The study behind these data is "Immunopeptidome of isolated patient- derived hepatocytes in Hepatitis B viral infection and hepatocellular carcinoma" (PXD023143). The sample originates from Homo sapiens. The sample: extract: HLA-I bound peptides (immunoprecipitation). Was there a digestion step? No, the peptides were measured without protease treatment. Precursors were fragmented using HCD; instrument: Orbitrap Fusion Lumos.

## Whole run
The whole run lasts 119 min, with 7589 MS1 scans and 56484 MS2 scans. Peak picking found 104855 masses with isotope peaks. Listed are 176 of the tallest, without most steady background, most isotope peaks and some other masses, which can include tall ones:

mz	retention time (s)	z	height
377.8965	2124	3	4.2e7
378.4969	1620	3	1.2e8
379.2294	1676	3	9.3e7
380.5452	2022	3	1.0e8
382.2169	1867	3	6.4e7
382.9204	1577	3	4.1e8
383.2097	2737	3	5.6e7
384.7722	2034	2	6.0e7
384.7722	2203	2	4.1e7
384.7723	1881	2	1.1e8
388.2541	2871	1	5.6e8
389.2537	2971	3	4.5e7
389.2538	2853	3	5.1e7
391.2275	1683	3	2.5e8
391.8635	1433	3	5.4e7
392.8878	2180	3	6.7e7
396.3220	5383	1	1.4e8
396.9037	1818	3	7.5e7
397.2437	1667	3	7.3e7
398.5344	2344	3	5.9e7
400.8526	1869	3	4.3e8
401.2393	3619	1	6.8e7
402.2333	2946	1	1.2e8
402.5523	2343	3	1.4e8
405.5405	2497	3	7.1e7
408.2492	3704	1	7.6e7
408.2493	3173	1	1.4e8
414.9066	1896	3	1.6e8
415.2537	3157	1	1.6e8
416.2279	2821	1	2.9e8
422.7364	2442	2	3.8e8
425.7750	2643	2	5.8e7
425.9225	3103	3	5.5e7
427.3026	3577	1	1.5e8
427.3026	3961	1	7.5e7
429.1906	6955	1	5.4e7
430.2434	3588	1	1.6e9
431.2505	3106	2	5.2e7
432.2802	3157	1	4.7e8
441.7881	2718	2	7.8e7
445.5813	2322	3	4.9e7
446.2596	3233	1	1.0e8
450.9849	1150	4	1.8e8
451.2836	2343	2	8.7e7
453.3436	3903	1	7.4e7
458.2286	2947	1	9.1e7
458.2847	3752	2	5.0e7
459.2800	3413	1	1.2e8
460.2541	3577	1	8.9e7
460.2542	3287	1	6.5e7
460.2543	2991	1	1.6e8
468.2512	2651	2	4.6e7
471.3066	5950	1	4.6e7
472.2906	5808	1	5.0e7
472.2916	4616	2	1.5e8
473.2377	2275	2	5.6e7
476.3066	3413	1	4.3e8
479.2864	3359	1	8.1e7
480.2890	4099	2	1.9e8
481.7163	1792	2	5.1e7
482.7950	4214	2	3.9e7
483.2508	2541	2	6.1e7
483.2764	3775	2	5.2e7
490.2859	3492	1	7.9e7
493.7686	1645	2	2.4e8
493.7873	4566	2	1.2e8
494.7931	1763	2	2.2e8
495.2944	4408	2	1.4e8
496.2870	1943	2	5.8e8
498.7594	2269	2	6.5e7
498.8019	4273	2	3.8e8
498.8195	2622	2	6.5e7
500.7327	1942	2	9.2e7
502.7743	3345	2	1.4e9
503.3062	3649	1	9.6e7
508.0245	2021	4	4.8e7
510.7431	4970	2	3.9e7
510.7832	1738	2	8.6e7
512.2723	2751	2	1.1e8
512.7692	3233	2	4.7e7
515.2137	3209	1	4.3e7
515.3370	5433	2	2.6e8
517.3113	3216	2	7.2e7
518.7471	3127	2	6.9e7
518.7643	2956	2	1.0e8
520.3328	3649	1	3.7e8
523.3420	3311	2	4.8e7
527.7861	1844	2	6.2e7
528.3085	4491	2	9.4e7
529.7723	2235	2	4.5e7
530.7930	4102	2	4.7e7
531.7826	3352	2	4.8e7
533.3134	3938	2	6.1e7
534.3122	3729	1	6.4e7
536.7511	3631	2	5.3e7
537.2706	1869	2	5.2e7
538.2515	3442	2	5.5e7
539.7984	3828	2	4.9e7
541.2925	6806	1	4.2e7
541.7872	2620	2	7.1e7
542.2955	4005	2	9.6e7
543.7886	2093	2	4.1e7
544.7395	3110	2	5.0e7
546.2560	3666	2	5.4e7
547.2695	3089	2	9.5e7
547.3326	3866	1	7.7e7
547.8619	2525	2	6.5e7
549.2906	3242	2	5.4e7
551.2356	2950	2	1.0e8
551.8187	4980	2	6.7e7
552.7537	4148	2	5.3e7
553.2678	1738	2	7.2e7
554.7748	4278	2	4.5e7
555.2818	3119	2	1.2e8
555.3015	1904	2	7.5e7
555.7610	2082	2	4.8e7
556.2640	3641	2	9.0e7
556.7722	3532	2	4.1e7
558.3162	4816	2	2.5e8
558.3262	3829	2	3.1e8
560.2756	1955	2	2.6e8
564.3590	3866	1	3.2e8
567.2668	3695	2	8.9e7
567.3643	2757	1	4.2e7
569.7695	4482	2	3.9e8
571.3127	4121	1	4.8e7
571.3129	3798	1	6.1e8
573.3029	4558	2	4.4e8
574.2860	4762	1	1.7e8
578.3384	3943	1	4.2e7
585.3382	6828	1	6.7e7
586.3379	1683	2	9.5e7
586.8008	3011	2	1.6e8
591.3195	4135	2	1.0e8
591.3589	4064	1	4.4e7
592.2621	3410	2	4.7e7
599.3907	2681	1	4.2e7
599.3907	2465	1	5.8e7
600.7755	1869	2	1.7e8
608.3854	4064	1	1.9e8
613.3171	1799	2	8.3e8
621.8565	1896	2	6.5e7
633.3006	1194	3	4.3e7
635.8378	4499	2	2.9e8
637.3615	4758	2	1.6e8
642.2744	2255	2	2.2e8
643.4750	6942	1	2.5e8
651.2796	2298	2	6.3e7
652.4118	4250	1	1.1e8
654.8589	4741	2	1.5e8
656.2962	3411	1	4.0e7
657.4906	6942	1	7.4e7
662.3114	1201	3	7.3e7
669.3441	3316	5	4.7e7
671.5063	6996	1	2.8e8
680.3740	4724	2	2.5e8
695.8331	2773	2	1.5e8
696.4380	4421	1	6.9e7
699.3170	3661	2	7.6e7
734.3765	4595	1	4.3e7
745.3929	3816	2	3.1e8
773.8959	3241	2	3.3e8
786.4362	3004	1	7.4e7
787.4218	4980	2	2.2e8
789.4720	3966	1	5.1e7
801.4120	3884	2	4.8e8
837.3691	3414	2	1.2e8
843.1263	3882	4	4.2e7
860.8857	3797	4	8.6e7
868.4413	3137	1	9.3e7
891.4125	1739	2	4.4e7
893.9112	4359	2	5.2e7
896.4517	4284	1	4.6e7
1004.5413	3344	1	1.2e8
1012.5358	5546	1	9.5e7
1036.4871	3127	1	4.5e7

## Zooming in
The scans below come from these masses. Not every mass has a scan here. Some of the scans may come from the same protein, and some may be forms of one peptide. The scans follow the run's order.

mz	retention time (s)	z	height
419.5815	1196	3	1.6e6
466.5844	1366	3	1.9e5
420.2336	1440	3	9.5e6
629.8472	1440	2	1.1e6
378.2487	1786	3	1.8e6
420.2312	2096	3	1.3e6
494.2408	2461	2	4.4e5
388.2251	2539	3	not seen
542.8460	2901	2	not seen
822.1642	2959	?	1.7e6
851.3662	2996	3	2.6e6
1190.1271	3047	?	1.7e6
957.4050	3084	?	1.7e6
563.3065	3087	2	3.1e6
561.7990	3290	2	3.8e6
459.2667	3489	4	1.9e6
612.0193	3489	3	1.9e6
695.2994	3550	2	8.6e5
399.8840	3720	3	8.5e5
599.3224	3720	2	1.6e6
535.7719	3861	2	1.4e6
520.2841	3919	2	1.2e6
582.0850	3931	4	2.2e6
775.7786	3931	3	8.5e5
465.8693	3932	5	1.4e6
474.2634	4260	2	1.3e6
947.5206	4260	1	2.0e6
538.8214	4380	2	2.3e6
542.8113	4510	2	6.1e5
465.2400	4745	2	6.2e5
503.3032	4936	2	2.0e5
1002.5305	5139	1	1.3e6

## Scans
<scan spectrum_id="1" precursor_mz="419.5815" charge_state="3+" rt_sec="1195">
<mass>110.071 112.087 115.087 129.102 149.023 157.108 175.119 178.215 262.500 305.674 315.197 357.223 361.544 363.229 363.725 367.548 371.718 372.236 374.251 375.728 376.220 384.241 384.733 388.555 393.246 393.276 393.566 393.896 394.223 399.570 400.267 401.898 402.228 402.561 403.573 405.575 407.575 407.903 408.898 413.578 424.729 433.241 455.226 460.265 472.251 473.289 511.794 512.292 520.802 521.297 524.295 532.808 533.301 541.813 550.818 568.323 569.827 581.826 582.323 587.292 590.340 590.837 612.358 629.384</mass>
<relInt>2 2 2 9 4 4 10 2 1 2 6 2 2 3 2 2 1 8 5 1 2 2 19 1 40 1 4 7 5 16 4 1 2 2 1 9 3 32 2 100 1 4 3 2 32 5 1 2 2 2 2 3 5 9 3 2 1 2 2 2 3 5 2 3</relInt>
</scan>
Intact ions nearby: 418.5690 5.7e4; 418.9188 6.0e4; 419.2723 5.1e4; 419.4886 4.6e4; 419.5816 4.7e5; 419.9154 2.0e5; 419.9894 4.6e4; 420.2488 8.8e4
Possible identities: {"RSLDRRGIQR": "near certain"}
Source protein: Coagulation factor V (F5, P12259)
Interpreted peaks:
- parent-H2O^3+, 413.578
- y6^2+, 393.246
- b4, 472.251
- y6-NH3^2+, 384.733
- y1, 175.119
- b9^2+, 541.813
- y5^2+, 315.197
- b9-NH3^2+, 533.301
- y1-H2O, 157.108
- y9^2+, 550.818
- b4-NH3, 455.226
- b9-H2O^2+, 532.808
- y5, 629.384
- imm R-NH3, 112.087
- b5-H2O^2+, 305.674
- y5-NH3, 612.358
- b3, 357.223
- y9^3+, 367.548

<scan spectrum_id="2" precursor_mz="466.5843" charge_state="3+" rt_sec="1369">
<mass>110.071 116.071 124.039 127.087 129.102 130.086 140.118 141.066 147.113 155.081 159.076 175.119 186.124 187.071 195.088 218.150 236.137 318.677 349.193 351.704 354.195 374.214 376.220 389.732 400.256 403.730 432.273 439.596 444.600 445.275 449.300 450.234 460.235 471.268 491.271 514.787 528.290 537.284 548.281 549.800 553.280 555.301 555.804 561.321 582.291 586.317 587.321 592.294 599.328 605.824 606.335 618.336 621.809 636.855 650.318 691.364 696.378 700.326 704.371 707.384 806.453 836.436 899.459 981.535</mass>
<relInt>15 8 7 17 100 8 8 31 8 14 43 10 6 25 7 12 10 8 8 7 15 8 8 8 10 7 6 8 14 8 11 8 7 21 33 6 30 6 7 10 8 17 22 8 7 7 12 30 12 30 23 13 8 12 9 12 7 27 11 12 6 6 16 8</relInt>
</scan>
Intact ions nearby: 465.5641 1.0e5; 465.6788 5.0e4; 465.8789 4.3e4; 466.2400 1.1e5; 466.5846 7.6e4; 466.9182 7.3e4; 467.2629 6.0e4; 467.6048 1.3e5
Possible identities: {"GELAKHAVSEGTKA": "near certain"}
Source protein: Histone H2B type 2-E (H2BC21, Q16778) (or a close relative)
Interpreted peaks:
- a2, 159.076
- y6, 592.294
- b2, 187.071
- y12^2+, 606.335
- y9, 899.459
- imm H, 110.071
- b7^2+, 354.195
- b6-H2O, 618.336
- b7, 707.384
- y7, 691.364
- y2, 218.150
- y11^2+, 549.800
- y9^2+, 450.234
- y4, 376.220
- b6^2+, 318.677
- b12-NH3^2+, 582.291
- b8^2+, 403.730
- b8, 806.453

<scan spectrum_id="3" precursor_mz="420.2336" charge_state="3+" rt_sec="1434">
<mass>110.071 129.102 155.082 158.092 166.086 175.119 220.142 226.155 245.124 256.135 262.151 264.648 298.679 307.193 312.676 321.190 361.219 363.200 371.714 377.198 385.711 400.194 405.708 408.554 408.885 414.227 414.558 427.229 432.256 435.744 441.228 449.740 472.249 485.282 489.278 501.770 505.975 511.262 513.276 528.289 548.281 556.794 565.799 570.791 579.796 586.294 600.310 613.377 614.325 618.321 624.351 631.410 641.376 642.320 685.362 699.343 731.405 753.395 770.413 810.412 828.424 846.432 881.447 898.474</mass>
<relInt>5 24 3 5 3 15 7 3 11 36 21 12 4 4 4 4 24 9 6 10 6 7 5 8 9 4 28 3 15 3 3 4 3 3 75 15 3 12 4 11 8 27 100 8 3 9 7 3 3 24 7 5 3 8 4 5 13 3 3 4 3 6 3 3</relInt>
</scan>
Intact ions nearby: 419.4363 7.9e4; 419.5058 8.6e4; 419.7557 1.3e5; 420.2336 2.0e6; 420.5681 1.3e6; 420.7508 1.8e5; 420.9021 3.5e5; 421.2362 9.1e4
Possible identities: {"KQRDLEGAVSR": "near certain"}
Source protein: Pinin (PNN, Q9H307)
Interpreted peaks:
- y10^2+, 565.799
- y5, 489.278
- b4-NH3^2+, 256.135
- parent-NH3^3+, 414.558
- y10-H2O^2+, 556.794
- y3, 361.219
- y6, 618.321
- y2, 262.151
- y9^2+, 501.770
- y1, 175.119
- y4, 432.256
- y7, 731.405
- b4-NH3, 511.262
- b4^2+, 264.648
- y2-NH3, 245.124
- b4, 528.289
- b6-NH3^2+, 377.198
- y6-H2O, 600.310
- int. QRD, 400.194
- b5-NH3, 624.351
- b6^2+, 385.711
- y8, 846.432
- b7-NH3^2+, 405.708
- y1-NH3, 158.092
- b5^2+, 321.190
- b7-NH3, 810.412
- b7^2+, 414.227
- b5-NH3^2+, 312.676
- b8^2+, 449.740
- int. QRDL, 513.276
- b8-NH3, 881.447
- b5, 641.376
- b6-NH3, 753.395
- a5, 613.377
- b6, 770.413
- y8-H2O, 828.424
- b8, 898.474
- b8-NH3^2+, 441.228
- y5-NH3, 472.249

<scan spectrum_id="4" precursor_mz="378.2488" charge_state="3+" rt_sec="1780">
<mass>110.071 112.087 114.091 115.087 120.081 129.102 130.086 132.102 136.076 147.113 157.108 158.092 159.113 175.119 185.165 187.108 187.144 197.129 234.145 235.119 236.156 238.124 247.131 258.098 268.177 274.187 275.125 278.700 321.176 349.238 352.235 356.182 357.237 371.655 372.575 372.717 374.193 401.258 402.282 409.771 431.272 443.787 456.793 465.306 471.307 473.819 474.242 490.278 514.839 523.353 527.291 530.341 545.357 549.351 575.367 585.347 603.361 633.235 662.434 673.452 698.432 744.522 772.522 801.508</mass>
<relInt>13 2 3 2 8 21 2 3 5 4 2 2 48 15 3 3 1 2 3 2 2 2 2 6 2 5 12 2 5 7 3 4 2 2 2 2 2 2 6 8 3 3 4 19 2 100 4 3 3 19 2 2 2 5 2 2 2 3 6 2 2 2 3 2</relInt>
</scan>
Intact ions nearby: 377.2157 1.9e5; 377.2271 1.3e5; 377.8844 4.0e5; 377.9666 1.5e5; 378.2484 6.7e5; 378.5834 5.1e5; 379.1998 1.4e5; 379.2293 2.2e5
Possible identities: {"SVKRLFKVR": "near certain"}
Source protein: Protein zwilch homolog (ZWILCH, Q9H900)
Interpreted peaks:
- y7^2+, 473.819
- a2, 159.113
- y7-NH3^2+, 465.306
- y8^2+, 523.353
- y1, 175.119
- y6^2+, 409.771
- imm F, 120.081
- y8^3+, 349.238
- y5, 662.434
- y3, 402.282
- y2, 274.187
- y4, 549.351
- y8-NH3^2+, 514.839
- b2, 187.108
- b4^2+, 236.156
- y1-H2O, 157.108
- y6-NH3^2+, 401.258
- parent-NH3^3+, 372.575
- y6-NH3, 801.508
- imm R-NH3, 112.087
- b4, 471.307
- int. KRLF, 545.357
- y1-NH3, 158.092

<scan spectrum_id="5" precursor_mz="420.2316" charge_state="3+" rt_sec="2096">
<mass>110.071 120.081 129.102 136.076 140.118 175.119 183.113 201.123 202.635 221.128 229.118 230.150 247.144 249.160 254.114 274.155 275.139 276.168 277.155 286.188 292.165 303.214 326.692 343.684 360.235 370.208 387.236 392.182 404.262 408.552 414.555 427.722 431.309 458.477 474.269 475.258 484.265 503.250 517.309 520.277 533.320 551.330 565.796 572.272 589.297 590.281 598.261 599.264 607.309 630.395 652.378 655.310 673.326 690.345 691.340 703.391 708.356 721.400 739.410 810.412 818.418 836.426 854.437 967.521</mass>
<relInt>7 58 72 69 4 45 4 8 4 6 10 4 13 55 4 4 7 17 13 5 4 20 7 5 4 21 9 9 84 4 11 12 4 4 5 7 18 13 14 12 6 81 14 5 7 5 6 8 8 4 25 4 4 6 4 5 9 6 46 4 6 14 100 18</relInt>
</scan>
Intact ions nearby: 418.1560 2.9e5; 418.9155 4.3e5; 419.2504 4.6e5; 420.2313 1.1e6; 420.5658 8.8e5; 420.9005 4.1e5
Possible identities: {"KYLDSTFTKR": "near certain"}
Source protein: Coagulation factor V (F5, P12259)
Interpreted peaks:
- y7, 854.437
- y3, 404.262
- y4, 551.330
- imm Y, 136.076
- imm F, 120.081
- int. YL-CO, 249.160
- y6, 739.410
- y1, 175.119
- y5, 652.378
- y6^2+, 370.208
- y2, 303.214
- y8, 967.521
- y8^2+, 484.265
- y4^2+, 276.168
- y7-H2O, 836.426
- y9^2+, 565.796
- int. YL, 277.155
- b4-NH3, 503.250
- b4, 520.277
- y7^2+, 427.722
- parent-NH3^3+, 414.555
- int. LD, 229.118
- b3-H2O, 387.236
- b6, 708.356
- int. YLD, 392.182
- int. LD-CO, 201.123
- b5, 607.309
- y8-H2O^2+, 475.258
- b5-H2O, 589.297
- y5^2+, 326.692
- b2-NH3, 275.139
- y4-H2O, 533.320
- b6-H2O, 690.345
- y6-H2O, 721.400
- b5-NH3, 590.281
- y2-NH3, 286.188
- int. TK, 230.150
- b2-H2O, 274.155
- y3^2+, 202.635
- b2, 292.165

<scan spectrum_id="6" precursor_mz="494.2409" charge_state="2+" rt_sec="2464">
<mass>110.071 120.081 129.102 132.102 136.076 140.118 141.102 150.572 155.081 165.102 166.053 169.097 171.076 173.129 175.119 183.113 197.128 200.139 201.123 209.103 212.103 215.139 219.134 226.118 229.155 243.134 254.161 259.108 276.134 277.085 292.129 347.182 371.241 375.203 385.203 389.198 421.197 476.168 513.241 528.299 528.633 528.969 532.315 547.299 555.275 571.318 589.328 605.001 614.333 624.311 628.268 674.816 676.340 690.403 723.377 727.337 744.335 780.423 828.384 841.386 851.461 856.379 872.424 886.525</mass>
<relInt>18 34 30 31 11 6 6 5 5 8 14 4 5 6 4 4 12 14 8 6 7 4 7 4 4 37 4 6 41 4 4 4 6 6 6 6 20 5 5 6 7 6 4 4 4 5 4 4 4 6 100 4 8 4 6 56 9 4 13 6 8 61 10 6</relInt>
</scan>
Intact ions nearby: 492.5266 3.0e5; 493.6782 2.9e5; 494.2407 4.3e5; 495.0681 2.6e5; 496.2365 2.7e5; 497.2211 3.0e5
Possible identities: {"RPSGDDVEL": "near certain"}
Source protein: (E3-independent) E2 ubiquitin-conjugating enzyme (UBE2O, Q9C0C9)
Interpreted peaks:
- b6, 628.268
- b8, 856.379
- b7, 727.337
- y2-H2O, 243.134
- y1, 132.102
- a8, 828.384
- b5, 513.241
- b2, 254.161

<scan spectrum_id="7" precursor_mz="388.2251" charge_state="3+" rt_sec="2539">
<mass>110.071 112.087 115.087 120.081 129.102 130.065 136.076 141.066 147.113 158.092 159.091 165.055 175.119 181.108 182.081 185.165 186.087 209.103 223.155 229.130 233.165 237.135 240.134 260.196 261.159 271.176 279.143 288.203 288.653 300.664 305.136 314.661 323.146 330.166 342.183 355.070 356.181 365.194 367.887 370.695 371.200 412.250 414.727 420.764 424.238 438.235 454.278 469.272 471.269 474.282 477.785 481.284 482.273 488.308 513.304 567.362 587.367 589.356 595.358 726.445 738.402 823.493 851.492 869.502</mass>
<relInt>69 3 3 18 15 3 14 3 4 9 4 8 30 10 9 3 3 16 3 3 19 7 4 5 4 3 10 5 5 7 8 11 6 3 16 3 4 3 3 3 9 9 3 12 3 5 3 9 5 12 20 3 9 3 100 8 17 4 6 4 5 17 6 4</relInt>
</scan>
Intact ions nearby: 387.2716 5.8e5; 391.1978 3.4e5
Possible identities: {"HANPRLWLR": "near certain"}
Source protein: CCR4-NOT transcription complex subunit 10 (CNOT10, Q9H9A5)
Interpreted peaks:
- y8^2+, 513.304
- imm H, 110.071
- y1, 175.119
- y7^2+, 477.785
- y4, 587.367
- y6-NH3, 823.493
- b2, 209.103
- y6^2+, 420.764
- y3, 474.282
- a2, 181.108
- y6-NH3^2+, 412.250
- y7-NH3^2+, 469.272
- y1-NH3, 158.092
- b3-H2O, 305.136
- b3, 323.146
- y2, 288.203
- b5^2+, 288.653
- b7^2+, 438.235
- imm W, 159.091
- y5-NH3, 726.445
- int. AN, 186.087
- y2-NH3, 271.176
- imm R-NH3, 112.087
- y3-NH3^2+, 229.130

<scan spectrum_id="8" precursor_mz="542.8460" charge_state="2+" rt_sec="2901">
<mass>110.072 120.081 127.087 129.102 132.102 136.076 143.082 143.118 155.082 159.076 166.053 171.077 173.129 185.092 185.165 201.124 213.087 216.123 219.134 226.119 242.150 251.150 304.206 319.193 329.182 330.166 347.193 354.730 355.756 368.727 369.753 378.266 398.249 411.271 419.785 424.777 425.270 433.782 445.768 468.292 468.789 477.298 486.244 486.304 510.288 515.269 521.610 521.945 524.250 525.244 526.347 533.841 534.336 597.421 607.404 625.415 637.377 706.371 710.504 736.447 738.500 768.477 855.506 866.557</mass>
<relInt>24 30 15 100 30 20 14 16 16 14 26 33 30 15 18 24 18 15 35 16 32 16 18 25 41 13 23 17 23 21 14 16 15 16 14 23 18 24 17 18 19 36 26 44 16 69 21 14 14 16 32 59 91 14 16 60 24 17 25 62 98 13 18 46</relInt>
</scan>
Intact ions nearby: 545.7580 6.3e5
Possible identities: {"QRLKVIQSL": "near certain"}
Source protein: TBC1 domain family member 9B (TBC1D9B, Q66K14)
Interpreted peaks:
- b6, 738.500
- parent-NH3^2+, 534.336
- b5, 625.415
- parent-H2O^2+, 533.841
- b7, 866.557
- y3-H2O, 329.182
- b8^2+, 477.298
- y2, 219.134
- b4, 526.347
- int. IQ, 242.150
- y1, 132.102
- a6, 710.504
- y2-H2O, 201.124
- b7^2+, 433.782
- y3, 347.193
- b7-H2O^2+, 424.777
- b8-NH3^2+, 468.789
- b8-H2O^2+, 468.292
- b7-NH3^2+, 425.270
- b5-H2O^2+, 304.206
- b5-H2O, 607.404
- b3, 398.249
- a5, 597.421
- b6^2+, 369.753
- y3-NH3, 330.166

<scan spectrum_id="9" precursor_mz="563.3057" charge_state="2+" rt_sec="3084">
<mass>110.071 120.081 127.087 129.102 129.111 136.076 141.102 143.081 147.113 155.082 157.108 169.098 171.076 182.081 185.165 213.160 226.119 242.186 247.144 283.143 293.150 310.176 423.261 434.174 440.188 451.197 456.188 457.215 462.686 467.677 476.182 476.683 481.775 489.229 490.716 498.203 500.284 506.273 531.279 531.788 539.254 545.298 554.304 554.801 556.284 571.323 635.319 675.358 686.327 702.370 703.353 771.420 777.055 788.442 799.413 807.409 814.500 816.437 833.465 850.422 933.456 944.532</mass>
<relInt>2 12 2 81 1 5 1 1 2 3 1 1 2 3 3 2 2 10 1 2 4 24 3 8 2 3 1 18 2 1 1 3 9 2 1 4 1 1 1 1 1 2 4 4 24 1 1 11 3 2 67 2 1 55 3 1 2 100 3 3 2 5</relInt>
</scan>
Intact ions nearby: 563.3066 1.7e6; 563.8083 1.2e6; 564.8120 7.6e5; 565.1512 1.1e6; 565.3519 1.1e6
Possible identities: {"RNADVFLKY": "near certain"}
Source protein: Triple functional domain protein (TRIO, O75962)
Interpreted peaks:
- b7, 816.437
- b6, 703.353
- a7, 788.442
- b5, 556.284
- y2, 310.176
- b4, 457.215
- imm F, 120.081
- a6, 675.358
- int. LK, 242.186
- b8, 944.532
- imm Y, 136.076
- parent-H2O^2+ iso1, 554.801
- y2-NH3, 293.150
- parent-H2O^2+, 554.304
- b6-NH3, 686.327
- b7-NH3, 799.413
- y3, 423.261
- y1, 182.081
- b4-NH3, 440.188
- b5-NH3, 539.254
- int. VF, 247.144

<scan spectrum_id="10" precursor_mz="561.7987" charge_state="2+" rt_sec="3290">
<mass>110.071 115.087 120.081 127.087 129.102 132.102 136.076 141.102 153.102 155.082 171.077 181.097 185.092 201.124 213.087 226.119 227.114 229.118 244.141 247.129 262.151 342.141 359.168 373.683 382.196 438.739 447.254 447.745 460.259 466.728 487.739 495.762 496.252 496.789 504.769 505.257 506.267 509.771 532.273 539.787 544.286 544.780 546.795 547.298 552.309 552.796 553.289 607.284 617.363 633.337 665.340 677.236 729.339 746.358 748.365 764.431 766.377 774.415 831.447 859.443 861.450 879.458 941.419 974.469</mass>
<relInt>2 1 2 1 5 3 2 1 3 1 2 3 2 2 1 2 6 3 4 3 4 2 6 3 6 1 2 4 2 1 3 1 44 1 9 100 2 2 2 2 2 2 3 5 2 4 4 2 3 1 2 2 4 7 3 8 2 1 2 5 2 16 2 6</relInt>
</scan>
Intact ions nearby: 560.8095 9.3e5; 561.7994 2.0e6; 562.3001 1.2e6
Possible identities: {"SRDFTRLDL": "near certain"}
Source protein: Polypyrimidine tract-binding protein 3 (PTBP3, O95758)
Interpreted peaks:
- b8^2+, 496.252
- y7, 879.458
- y6, 764.431
- b6-NH3, 746.358
- b2-NH3, 227.114
- b8-NH3, 974.469
- b3, 359.168
- b6^2+, 382.196
- b7-NH3, 859.443
- parent-H2O^2+, 552.796
- parent-NH3^2+, 553.289
- b2, 244.141
- y1, 132.102
- b8-NH3^2+, 487.739
- y2, 247.129
- y2-H2O, 229.118
- b6-NH3^2+, 373.683
- y5, 617.363
- imm F, 120.081
- b5, 607.284
- y7-H2O, 861.450
- b3-NH3, 342.141
- y8-NH3^2+, 509.771
- b7^2+, 438.739

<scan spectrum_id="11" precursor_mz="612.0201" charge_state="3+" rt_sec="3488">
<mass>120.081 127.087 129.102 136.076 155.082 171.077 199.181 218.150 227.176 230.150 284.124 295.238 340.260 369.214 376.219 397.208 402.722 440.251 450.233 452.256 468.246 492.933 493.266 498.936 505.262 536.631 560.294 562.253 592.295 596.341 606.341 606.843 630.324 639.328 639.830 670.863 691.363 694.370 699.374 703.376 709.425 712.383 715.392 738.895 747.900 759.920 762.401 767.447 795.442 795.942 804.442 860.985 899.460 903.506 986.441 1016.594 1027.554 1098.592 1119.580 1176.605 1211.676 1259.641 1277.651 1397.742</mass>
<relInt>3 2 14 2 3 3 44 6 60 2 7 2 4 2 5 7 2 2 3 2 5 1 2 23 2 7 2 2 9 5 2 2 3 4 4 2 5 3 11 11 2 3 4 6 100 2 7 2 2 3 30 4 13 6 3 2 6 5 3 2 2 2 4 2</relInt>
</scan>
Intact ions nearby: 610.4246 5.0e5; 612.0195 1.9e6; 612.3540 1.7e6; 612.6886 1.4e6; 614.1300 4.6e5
Relative to scan 2, this peptide measures about 436.31 Da heavier. Recurring here: scan 2's y2, y4, y6, y7, y9, y9^2+ and y12^2+.
Possible identities: {"LLLPGELAKHAVSEGTKA": "near certain"}
Source protein: Histone H2B type 2-E (H2BC21, Q16778) (or a close relative)
Interpreted peaks:
- y15^2+, 747.900
- b2, 227.176
- a2, 199.181
- y16^2+, 804.442
- y15^3+, 498.936
- y9, 899.460
- y14^2+, 699.374
- y6, 592.295
- y16^3+, 536.631
- int. PGE, 284.124
- y8, 762.401
- int. LPGE, 397.208
- y2, 218.150
- y15-H2O^2+, 738.895
- y10, 1027.554
- int. PGELAK, 596.341
- int. PGELA, 468.246
- y7, 691.363
- y11, 1098.592
- y4, 376.219
- b3, 340.260
- y17^2+, 860.985
- int. PG, 155.082
- y9^2+, 450.233
- y16-H2O^2+ iso1, 795.942
- y13^2+, 670.863
- y12^2+ iso1, 606.843
- int. PG-CO, 127.087
- y12, 1211.676
- y16-H2O^2+, 795.442
- y5, 505.262
- y12^2+, 606.341
- int. TK, 230.150
- y14, 1397.742

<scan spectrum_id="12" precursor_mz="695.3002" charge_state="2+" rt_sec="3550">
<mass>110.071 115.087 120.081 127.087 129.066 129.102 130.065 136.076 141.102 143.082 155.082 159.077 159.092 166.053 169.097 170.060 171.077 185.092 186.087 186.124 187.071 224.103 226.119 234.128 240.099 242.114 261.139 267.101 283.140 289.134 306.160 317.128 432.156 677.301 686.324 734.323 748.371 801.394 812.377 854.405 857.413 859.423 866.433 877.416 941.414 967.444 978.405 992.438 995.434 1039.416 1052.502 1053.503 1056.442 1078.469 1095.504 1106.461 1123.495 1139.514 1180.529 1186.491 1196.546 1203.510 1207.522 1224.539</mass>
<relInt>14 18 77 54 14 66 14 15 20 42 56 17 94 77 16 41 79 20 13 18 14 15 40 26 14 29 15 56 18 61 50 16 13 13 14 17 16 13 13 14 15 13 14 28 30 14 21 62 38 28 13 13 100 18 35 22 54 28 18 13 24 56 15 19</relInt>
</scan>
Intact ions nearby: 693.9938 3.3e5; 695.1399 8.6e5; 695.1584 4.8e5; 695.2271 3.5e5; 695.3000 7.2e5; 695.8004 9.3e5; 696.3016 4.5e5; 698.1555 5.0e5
Possible identities: {"WFDERFNQTM(ox)": "near certain"}
Source protein: CMP-N-acetylneuraminate-beta-galactosamide-alpha-2,3-sialyltransferase 1 (ST3GAL1, Q11201)
Interpreted peaks:
- y8, 1056.442
- imm W, 159.092
- y1, 166.053
- imm F, 120.081
- y8-CH4SO, 992.438
- y9, 1203.510
- y2, 267.101
- b8, 1123.495
- a2, 306.160
- b7, 995.434
- a8, 1095.504
- y7, 941.414
- y7-CH4SO, 877.416
- y9-CH4SO, 1139.514
- y8-NH3, 1039.416
- a9, 1196.546
- b8-NH3, 1106.461
- b7-NH3, 978.405
- b9, 1224.539
- b5, 734.323
- y6-CH4SO, 748.371
- b9-NH3, 1207.522
- a7, 967.444
- y9-NH3, 1186.491
- y6, 812.377

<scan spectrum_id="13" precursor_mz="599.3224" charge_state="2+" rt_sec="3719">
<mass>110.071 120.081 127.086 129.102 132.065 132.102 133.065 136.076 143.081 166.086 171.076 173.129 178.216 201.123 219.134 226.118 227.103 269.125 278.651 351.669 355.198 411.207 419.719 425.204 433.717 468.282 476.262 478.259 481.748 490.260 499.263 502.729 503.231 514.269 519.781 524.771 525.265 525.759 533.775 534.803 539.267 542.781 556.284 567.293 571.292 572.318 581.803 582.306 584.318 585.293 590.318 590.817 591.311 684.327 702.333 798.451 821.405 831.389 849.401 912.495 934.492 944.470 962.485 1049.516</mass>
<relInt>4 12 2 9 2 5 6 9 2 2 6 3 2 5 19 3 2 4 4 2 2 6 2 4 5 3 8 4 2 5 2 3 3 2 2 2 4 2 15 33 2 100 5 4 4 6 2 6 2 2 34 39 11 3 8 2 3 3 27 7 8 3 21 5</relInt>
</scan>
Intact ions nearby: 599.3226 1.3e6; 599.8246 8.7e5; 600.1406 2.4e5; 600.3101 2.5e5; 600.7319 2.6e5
Possible identities: {"ERNRYFISL": "near certain"}
Source protein: E3 ubiquitin-protein ligase RNF25 (RNF25, Q96BH1)
Interpreted peaks:
- parent-H2O^2+ iso1, 590.817
- parent-H2O^2+, 590.318
- y8^2+, 534.803
- b6-NH3, 849.401
- b7-NH3, 962.485
- y2, 219.134
- b8^2+, 533.775
- imm F, 120.081
- imm Y, 136.076
- b5-NH3, 702.333
- y7, 912.495
- b7^2+, 490.260
- y2-H2O, 201.123
- y1, 132.102
- b8-NH3, 1049.516
- b6^2+, 433.717
- b8-NH3^2+, 525.265
- b6-NH3^2+, 425.204
- b4^2+, 278.651
- b2-NH3, 269.125
- b7-NH3^2+, 481.748
- b4-NH3, 539.267
- b8-H2O^2+, 524.771
- y6, 798.451
- b5-NH3^2+, 351.669

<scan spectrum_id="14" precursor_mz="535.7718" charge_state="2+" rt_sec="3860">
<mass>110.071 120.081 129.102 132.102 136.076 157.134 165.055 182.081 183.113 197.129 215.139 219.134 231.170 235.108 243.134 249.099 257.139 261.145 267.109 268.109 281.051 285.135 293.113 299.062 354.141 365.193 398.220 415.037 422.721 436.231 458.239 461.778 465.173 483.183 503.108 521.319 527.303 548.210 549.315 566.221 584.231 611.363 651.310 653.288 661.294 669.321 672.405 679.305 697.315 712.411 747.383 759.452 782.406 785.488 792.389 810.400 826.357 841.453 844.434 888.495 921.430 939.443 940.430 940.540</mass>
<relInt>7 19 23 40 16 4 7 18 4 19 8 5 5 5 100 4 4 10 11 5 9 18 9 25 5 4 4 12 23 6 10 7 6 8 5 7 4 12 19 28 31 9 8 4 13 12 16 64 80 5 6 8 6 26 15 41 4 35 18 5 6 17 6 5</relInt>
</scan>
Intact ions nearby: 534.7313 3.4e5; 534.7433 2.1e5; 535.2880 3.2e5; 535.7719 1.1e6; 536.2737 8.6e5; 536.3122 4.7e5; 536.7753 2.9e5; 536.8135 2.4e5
Possible identities: {"EHSETIIEL": "near certain"}
Source protein: Girdin (CCDC88A, Q3V6T2)
Interpreted peaks:
- y2-H2O, 243.134
- b6, 697.315
- b6-H2O, 679.305
- b7, 810.400
- y1, 132.102
- b5, 584.231
- b5-H2O, 566.221
- int. TI-H2O, 197.129
- b8, 939.443
- b7-H2O, 792.389
- a6, 669.321
- b2, 267.109
- y2, 261.145
- b4, 483.183
- int. TI, 215.139
- imm H, 110.071
- b4-H2O, 465.173
- b8-H2O, 921.430
- a7, 782.406
- b3, 354.141
- b2-H2O, 249.099

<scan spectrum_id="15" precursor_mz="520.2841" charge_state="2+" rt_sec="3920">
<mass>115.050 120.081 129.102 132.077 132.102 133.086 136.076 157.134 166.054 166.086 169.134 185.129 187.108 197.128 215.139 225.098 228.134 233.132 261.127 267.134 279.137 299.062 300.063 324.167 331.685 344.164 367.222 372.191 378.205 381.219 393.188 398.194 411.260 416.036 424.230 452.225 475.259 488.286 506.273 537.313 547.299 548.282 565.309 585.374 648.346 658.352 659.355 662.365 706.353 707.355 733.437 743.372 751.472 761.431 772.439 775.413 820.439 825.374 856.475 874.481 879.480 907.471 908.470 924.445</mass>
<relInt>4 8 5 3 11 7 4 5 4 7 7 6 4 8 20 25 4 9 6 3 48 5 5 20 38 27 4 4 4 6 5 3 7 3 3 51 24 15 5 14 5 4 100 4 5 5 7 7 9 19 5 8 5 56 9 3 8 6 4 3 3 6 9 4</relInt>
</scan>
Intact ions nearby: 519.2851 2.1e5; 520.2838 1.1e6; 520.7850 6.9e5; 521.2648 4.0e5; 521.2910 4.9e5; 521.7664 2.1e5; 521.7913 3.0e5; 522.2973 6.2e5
Possible identities: {"SHVQIPVM(ox)L": "near certain"}
Source protein: Phosphatidylinositol 5-phosphate 4-kinase type-2 alpha (PIP4K2A, P48426)
Interpreted peaks:
- b5, 565.309
- b7, 761.431
- b4, 452.225
- y2, 279.137
- b6^2+, 331.685
- int. PVM(ox), 344.164
- b2, 225.098
- y4, 475.259
- b3, 324.167
- y2-CH4SO, 215.139
- parent-CH4SO^2+, 488.286
- a5, 537.313
- y1, 132.102
- b8, 908.470
- int. PV, 197.128
- y4-CH4SO, 411.260
- int. PV-CO, 169.134
- b6, 662.365
- b7^2+, 381.219
- y2-H2O, 261.127
- b5-H2O, 547.299
- y7-CH4SO, 751.472
- a7, 733.437
- b5-NH3, 548.282
- int. VQ, 228.134
- y3, 378.205
- a4, 424.230

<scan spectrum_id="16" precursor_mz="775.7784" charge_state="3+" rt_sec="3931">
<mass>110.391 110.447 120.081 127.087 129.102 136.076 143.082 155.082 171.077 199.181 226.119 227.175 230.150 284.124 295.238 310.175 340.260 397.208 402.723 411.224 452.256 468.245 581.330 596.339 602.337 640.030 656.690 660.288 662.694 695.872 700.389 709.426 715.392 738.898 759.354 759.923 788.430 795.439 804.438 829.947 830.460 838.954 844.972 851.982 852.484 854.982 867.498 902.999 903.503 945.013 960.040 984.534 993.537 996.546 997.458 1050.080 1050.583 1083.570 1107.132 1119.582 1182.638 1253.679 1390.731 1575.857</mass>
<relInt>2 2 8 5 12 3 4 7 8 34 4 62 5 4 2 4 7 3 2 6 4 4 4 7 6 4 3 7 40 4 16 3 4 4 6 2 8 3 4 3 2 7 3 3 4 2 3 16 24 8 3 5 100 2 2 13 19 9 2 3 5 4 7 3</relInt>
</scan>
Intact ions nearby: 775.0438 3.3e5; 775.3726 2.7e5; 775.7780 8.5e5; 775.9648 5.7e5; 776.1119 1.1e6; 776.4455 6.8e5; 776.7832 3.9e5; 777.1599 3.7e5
Relative to scan 11, the neutral mass is about 491.27 Da heavier. The peaks in common include scan 11's b2 and b3. Moved by the same mass: scan 11's y2 to 709.426 (y6 here), y4 to 867.498 (y8 here), y5 to 996.546 (y9 here), y6 to 1083.570 (y10 here), y7 to 1182.638 (y11 here).
Possible identities: {"LLLPGELAKHAVSEGTKAVTKY": "near certain"}
Source protein: Histone H2B type 2-E (H2BC21, Q16778) (or a close relative)
Interpreted peaks:
- y19^2+, 993.537
- b2, 227.175
- y19^3+, 662.694
- a2, 199.181
- y20^2+ iso1, 1050.583
- y20^3+, 700.389
- y20^2+, 1050.080
- y10, 1083.570
- y18^2+, 945.013
- int. PGELAK, 596.339
- int. PG, 155.082
- b3, 340.260
- y13, 1390.731
- y3, 411.224
- y19-H2O^2+, 984.534
- y11, 1182.638
- int. PG-CO, 127.087
- int. TK, 230.150
- y12, 1253.679
- int. PGE, 284.124
- y16^2+ iso1, 852.484
- y2, 310.175
- int. PGELA, 468.245
- y13^2+, 695.872
- y5, 581.330
- int. LPGE, 397.208
- y8, 867.498
- y15^2+, 795.439
- imm Y, 136.076
- y6, 709.426
- y16^2+, 851.982
- y9, 996.546
- y14^2+, 759.923

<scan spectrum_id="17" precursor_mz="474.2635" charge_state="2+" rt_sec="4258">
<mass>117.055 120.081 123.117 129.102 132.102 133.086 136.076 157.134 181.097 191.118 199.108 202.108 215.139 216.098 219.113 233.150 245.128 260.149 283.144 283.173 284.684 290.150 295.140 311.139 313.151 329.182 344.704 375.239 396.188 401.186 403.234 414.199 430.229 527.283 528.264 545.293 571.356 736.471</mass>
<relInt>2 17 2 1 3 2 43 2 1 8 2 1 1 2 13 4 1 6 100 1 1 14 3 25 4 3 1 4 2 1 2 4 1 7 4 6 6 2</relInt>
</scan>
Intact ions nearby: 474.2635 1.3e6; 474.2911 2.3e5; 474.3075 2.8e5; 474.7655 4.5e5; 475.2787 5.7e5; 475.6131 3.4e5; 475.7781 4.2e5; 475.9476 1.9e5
Possible identities: {"FAAIPTNTL": "near certain"}
Source protein: Muscular LMNA-interacting protein (MLIP, Q5VWP3)
Interpreted peaks:
- imm F, 120.081
- b3, 290.150
- b2, 219.113
- a2, 191.118
- y5-H2O, 527.283
- y5, 545.293
- y5-NH3, 528.264
- a4, 375.239
- int. PTN, 313.151
- y2, 233.150
- int. PTNT, 414.199
- y1, 132.102
- y3-H2O, 329.182
- int. PTN-H2O, 295.140
- b4, 403.234
- y4-H2O, 430.229
- y2-H2O, 215.139

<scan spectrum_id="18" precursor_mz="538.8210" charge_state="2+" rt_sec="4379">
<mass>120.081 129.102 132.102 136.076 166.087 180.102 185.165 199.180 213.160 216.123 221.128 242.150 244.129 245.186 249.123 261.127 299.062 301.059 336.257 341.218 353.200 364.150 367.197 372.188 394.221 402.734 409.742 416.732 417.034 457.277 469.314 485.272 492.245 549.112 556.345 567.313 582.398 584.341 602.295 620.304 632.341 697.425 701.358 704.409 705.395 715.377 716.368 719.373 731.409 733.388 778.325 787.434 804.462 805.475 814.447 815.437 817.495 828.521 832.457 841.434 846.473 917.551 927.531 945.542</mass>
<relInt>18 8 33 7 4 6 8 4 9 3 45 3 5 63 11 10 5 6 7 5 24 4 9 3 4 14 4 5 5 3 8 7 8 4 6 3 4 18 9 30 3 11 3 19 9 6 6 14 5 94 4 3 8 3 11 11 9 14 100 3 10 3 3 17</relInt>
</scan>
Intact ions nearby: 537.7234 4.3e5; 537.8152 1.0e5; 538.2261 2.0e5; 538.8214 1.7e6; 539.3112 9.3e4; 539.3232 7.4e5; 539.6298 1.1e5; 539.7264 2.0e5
Possible identities: {"TFDKQIVLL": "near certain"}
Source protein: Coagulation factor V (F5, P12259)
Interpreted peaks:
- b7, 832.457
- b6, 733.388
- y2, 245.186
- a2, 221.128
- y1, 132.102
- b5, 620.304
- imm F, 120.081
- b8, 945.542
- y7, 828.521
- b7-NH3, 815.437
- b2, 249.123
- b7-H2O, 814.447
- int. IV, 213.160
- b6^2+, 367.197
- b5-H2O, 602.295
- a6, 705.395
- int. KQIV, 469.314
- int. IV-CO, 185.165
- b4, 492.245
- a7, 804.462
- int. DKQI, 485.272
- b6-H2O, 715.377
- b6-NH3, 716.368
- int. DK, 244.129
- b7^2+, 416.732
- int. QIV, 341.218
- b3, 364.150
- b8-H2O, 927.531
- int. QI, 242.150
- a8, 917.551
- int. DKQ, 372.188

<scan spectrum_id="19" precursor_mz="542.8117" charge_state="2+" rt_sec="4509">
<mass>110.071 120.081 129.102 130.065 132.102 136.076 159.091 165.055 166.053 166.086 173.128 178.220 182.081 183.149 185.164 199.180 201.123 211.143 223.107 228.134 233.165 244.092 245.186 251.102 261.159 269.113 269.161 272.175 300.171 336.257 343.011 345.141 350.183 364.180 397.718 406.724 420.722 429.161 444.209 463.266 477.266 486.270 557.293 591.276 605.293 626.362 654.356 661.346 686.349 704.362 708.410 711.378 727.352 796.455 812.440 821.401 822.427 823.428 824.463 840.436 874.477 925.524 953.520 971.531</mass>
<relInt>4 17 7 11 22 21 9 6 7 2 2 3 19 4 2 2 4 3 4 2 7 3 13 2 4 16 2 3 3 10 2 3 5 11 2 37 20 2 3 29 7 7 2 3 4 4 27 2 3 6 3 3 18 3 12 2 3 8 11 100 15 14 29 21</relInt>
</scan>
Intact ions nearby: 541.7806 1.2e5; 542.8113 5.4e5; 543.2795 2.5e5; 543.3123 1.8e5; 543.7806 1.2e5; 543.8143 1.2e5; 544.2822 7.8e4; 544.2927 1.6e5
Possible identities: {"LPSRAEWLL": "very likely"}
Source protein: L-aminoadipate-semialdehyde dehydrogenase-phosphopantetheinyl transferase (AASDHPPT, Q9NRN7)
Interpreted peaks:
- b7, 840.436
- b8, 953.520
- b6, 654.356
- y1, 132.102
- y8, 971.531
- b7^2+, 420.722
- int. PSRAEW, 727.352
- y7, 874.477
- a8, 925.524
- y2, 245.186
- a7, 812.440
- imm W, 159.091
- y8^2+, 486.270
- b8^2+, 477.266
- a2, 183.149
- a6, 626.362
- int. WL, 300.171
- int. WL-CO, 272.175
- b7-H2O, 822.427
- b2, 211.143

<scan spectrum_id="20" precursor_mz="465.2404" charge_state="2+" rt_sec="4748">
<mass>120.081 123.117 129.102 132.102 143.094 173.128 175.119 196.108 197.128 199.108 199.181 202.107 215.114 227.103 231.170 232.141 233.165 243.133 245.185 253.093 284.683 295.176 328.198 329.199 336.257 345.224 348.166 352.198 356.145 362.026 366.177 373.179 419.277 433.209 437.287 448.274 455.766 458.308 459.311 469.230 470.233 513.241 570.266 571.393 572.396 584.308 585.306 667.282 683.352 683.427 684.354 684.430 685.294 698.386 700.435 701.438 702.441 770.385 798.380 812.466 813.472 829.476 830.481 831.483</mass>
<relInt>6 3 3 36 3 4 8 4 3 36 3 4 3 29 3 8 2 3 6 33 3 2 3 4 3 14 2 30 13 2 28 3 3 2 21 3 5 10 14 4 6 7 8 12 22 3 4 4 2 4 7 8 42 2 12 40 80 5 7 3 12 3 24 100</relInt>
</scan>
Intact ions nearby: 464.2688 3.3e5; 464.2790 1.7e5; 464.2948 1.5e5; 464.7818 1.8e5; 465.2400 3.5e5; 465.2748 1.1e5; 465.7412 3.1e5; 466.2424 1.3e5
Possible identities: {"DHIFGDIL": "near certain"}
Source protein: Cytosolic purine 5'-nucleotidase (NT5C2, P49902) (or a close relative)
Interpreted peaks:
- b6, 685.294
- y1, 132.102
- b2, 253.093
- b3, 366.177
- b5, 570.266
- b7, 798.380
- b4, 513.241
- imm F, 120.081
- y2, 245.185
- a7, 770.385
- b6-H2O, 667.282
- b3-H2O, 348.166
- int. IFGD, 433.209

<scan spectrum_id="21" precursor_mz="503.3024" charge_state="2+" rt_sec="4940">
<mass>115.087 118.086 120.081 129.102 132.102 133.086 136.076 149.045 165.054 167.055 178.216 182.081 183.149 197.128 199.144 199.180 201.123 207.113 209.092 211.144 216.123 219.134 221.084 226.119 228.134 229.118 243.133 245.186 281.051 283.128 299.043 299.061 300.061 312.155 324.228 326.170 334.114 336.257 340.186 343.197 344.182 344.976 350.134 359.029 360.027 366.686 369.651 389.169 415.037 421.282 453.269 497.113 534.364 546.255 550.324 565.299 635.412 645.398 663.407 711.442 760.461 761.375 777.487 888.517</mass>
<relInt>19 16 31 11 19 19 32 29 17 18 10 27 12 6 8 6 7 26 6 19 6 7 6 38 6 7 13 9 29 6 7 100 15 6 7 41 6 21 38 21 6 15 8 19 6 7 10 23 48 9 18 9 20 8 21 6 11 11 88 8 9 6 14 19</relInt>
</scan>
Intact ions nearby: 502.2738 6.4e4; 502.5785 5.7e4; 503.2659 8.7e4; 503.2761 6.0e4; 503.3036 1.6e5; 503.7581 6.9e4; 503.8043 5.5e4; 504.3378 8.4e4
Possible identities: {"IPLPLEPQV": "near certain"}
Source protein: Phosphatidylinositol 3-kinase catalytic subunit type 3 (PIK3C3, Q8NEB9)
Interpreted peaks:
- b6, 663.407
- y3-NH3, 326.170
- int. PLE, 340.186
- y3, 343.197
- int. PLPLE, 550.324
- b5, 534.364
- b2, 211.144
- b8, 888.517
- int. LPLE, 453.269
- y1, 118.086
- a2, 183.149
- b6-H2O, 645.398
- a6, 635.412
- b4, 421.282
- b7, 760.461
- y2-NH3, 229.118
- b3, 324.228
- y2-H2O, 228.134
- int. PLEPQ, 565.299

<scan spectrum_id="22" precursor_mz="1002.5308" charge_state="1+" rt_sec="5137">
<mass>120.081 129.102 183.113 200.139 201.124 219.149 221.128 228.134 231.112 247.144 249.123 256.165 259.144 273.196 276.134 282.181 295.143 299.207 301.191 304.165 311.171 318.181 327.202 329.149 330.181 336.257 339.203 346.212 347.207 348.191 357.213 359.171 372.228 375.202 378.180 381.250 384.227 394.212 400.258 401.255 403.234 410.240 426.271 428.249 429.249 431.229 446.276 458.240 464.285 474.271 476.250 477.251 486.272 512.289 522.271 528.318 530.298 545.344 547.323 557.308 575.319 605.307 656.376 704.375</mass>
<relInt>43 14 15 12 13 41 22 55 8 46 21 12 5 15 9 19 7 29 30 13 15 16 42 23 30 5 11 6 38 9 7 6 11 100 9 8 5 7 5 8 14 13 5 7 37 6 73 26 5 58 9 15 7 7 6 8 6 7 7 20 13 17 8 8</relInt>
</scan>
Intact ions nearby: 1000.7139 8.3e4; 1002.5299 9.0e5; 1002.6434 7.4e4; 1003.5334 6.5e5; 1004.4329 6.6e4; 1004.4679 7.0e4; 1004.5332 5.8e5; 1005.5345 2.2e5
Possible identities: {"FVAGVVTFY": "likely", "FVAGVTVFY": "long shot"}
Source protein: Sorting nexin-14 (SNX14, Q9Y5W7), if the peptide is right
Interpreted peaks, assuming the first:
- b4, 375.202
- a5, 446.276
- b5, 474.271
- int. VAG, 228.134
- b2, 247.144
- imm F, 120.081
- int. VAGV, 327.202
- a2, 219.149
- a4, 347.207
- int. VTF-H2O, 330.181
- y2, 329.149
- b3, 318.181
- int. GVV, 256.165
- int. VTF, 348.191
- b7-H2O, 656.376
- int. GVVT, 357.213

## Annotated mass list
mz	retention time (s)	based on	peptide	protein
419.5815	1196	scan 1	RSLDRRGIQR	F5
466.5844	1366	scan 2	GELAKHAVSEGTKA	H2BC21 (or a close relative)
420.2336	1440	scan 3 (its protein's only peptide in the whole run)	KQRDLEGAVSR	PNN (rests on one peptide)
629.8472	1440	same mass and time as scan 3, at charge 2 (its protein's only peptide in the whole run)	KQRDLEGAVSR	PNN (rests on one peptide)
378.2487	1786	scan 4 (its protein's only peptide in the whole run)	SVKRLFKVR	ZWILCH (rests on one peptide)
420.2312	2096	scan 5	KYLDSTFTKR	F5
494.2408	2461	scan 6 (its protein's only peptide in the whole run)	RPSGDDVEL	UBE2O (rests on one peptide)
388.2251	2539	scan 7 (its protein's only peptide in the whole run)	HANPRLWLR	CNOT10 (rests on one peptide)
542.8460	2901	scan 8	QRLKVIQSL	TBC1D9B
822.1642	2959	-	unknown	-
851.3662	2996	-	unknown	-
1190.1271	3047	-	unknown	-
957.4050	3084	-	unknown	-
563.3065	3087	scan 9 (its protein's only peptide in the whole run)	RNADVFLKY	TRIO (rests on one peptide)
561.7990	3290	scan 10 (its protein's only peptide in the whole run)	SRDFTRLDL	PTBP3 (rests on one peptide)
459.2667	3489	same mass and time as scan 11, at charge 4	LLLPGELAKHAVSEGTKA	H2BC21 (or a close relative)
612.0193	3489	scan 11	LLLPGELAKHAVSEGTKA	H2BC21 (or a close relative)
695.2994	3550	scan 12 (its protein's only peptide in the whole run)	WFDERFNQTM(ox)	ST3GAL1 (rests on one peptide)
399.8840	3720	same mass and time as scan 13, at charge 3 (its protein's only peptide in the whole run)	ERNRYFISL	RNF25 (rests on one peptide)
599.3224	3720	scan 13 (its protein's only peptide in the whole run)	ERNRYFISL	RNF25 (rests on one peptide)
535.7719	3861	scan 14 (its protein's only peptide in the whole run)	EHSETIIEL	CCDC88A (rests on one peptide)
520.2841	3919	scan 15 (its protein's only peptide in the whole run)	SHVQIPVM(ox)L	PIP4K2A (rests on one peptide)
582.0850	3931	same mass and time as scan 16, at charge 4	LLLPGELAKHAVSEGTKAVTKY	H2BC21 (or a close relative)
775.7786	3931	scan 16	LLLPGELAKHAVSEGTKAVTKY	H2BC21 (or a close relative)
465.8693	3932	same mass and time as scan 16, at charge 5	LLLPGELAKHAVSEGTKAVTKY	H2BC21 (or a close relative)
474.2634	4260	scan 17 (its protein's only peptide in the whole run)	FAAIPTNTL	MLIP (rests on one peptide)
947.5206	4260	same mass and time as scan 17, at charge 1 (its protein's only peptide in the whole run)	FAAIPTNTL	MLIP (rests on one peptide)
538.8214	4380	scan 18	TFDKQIVLL	F5
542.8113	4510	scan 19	LPSRAEWLL	AASDHPPT
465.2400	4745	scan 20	DHIFGDIL	NT5C2 (or a close relative)
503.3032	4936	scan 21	IPLPLEPQV	PIK3C3
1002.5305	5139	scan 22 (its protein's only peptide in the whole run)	FVAGVVTFY (uncertain)	SNX14, if the peptide is right (rests on one peptide)

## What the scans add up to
- Scans 1, 5 and 18: 3 peptides of Coagulation factor V (F5, P12259). These scans cover residues 206-214, 529-538 and 1622-1631 of its 2224 residues.
- Scans 2, 11 and 16: 3 peptides of Histone H2B type 2-E (H2BC21, Q16778). These scans cover residues 101-122 of its 126 residues. Each could also come from a close relative.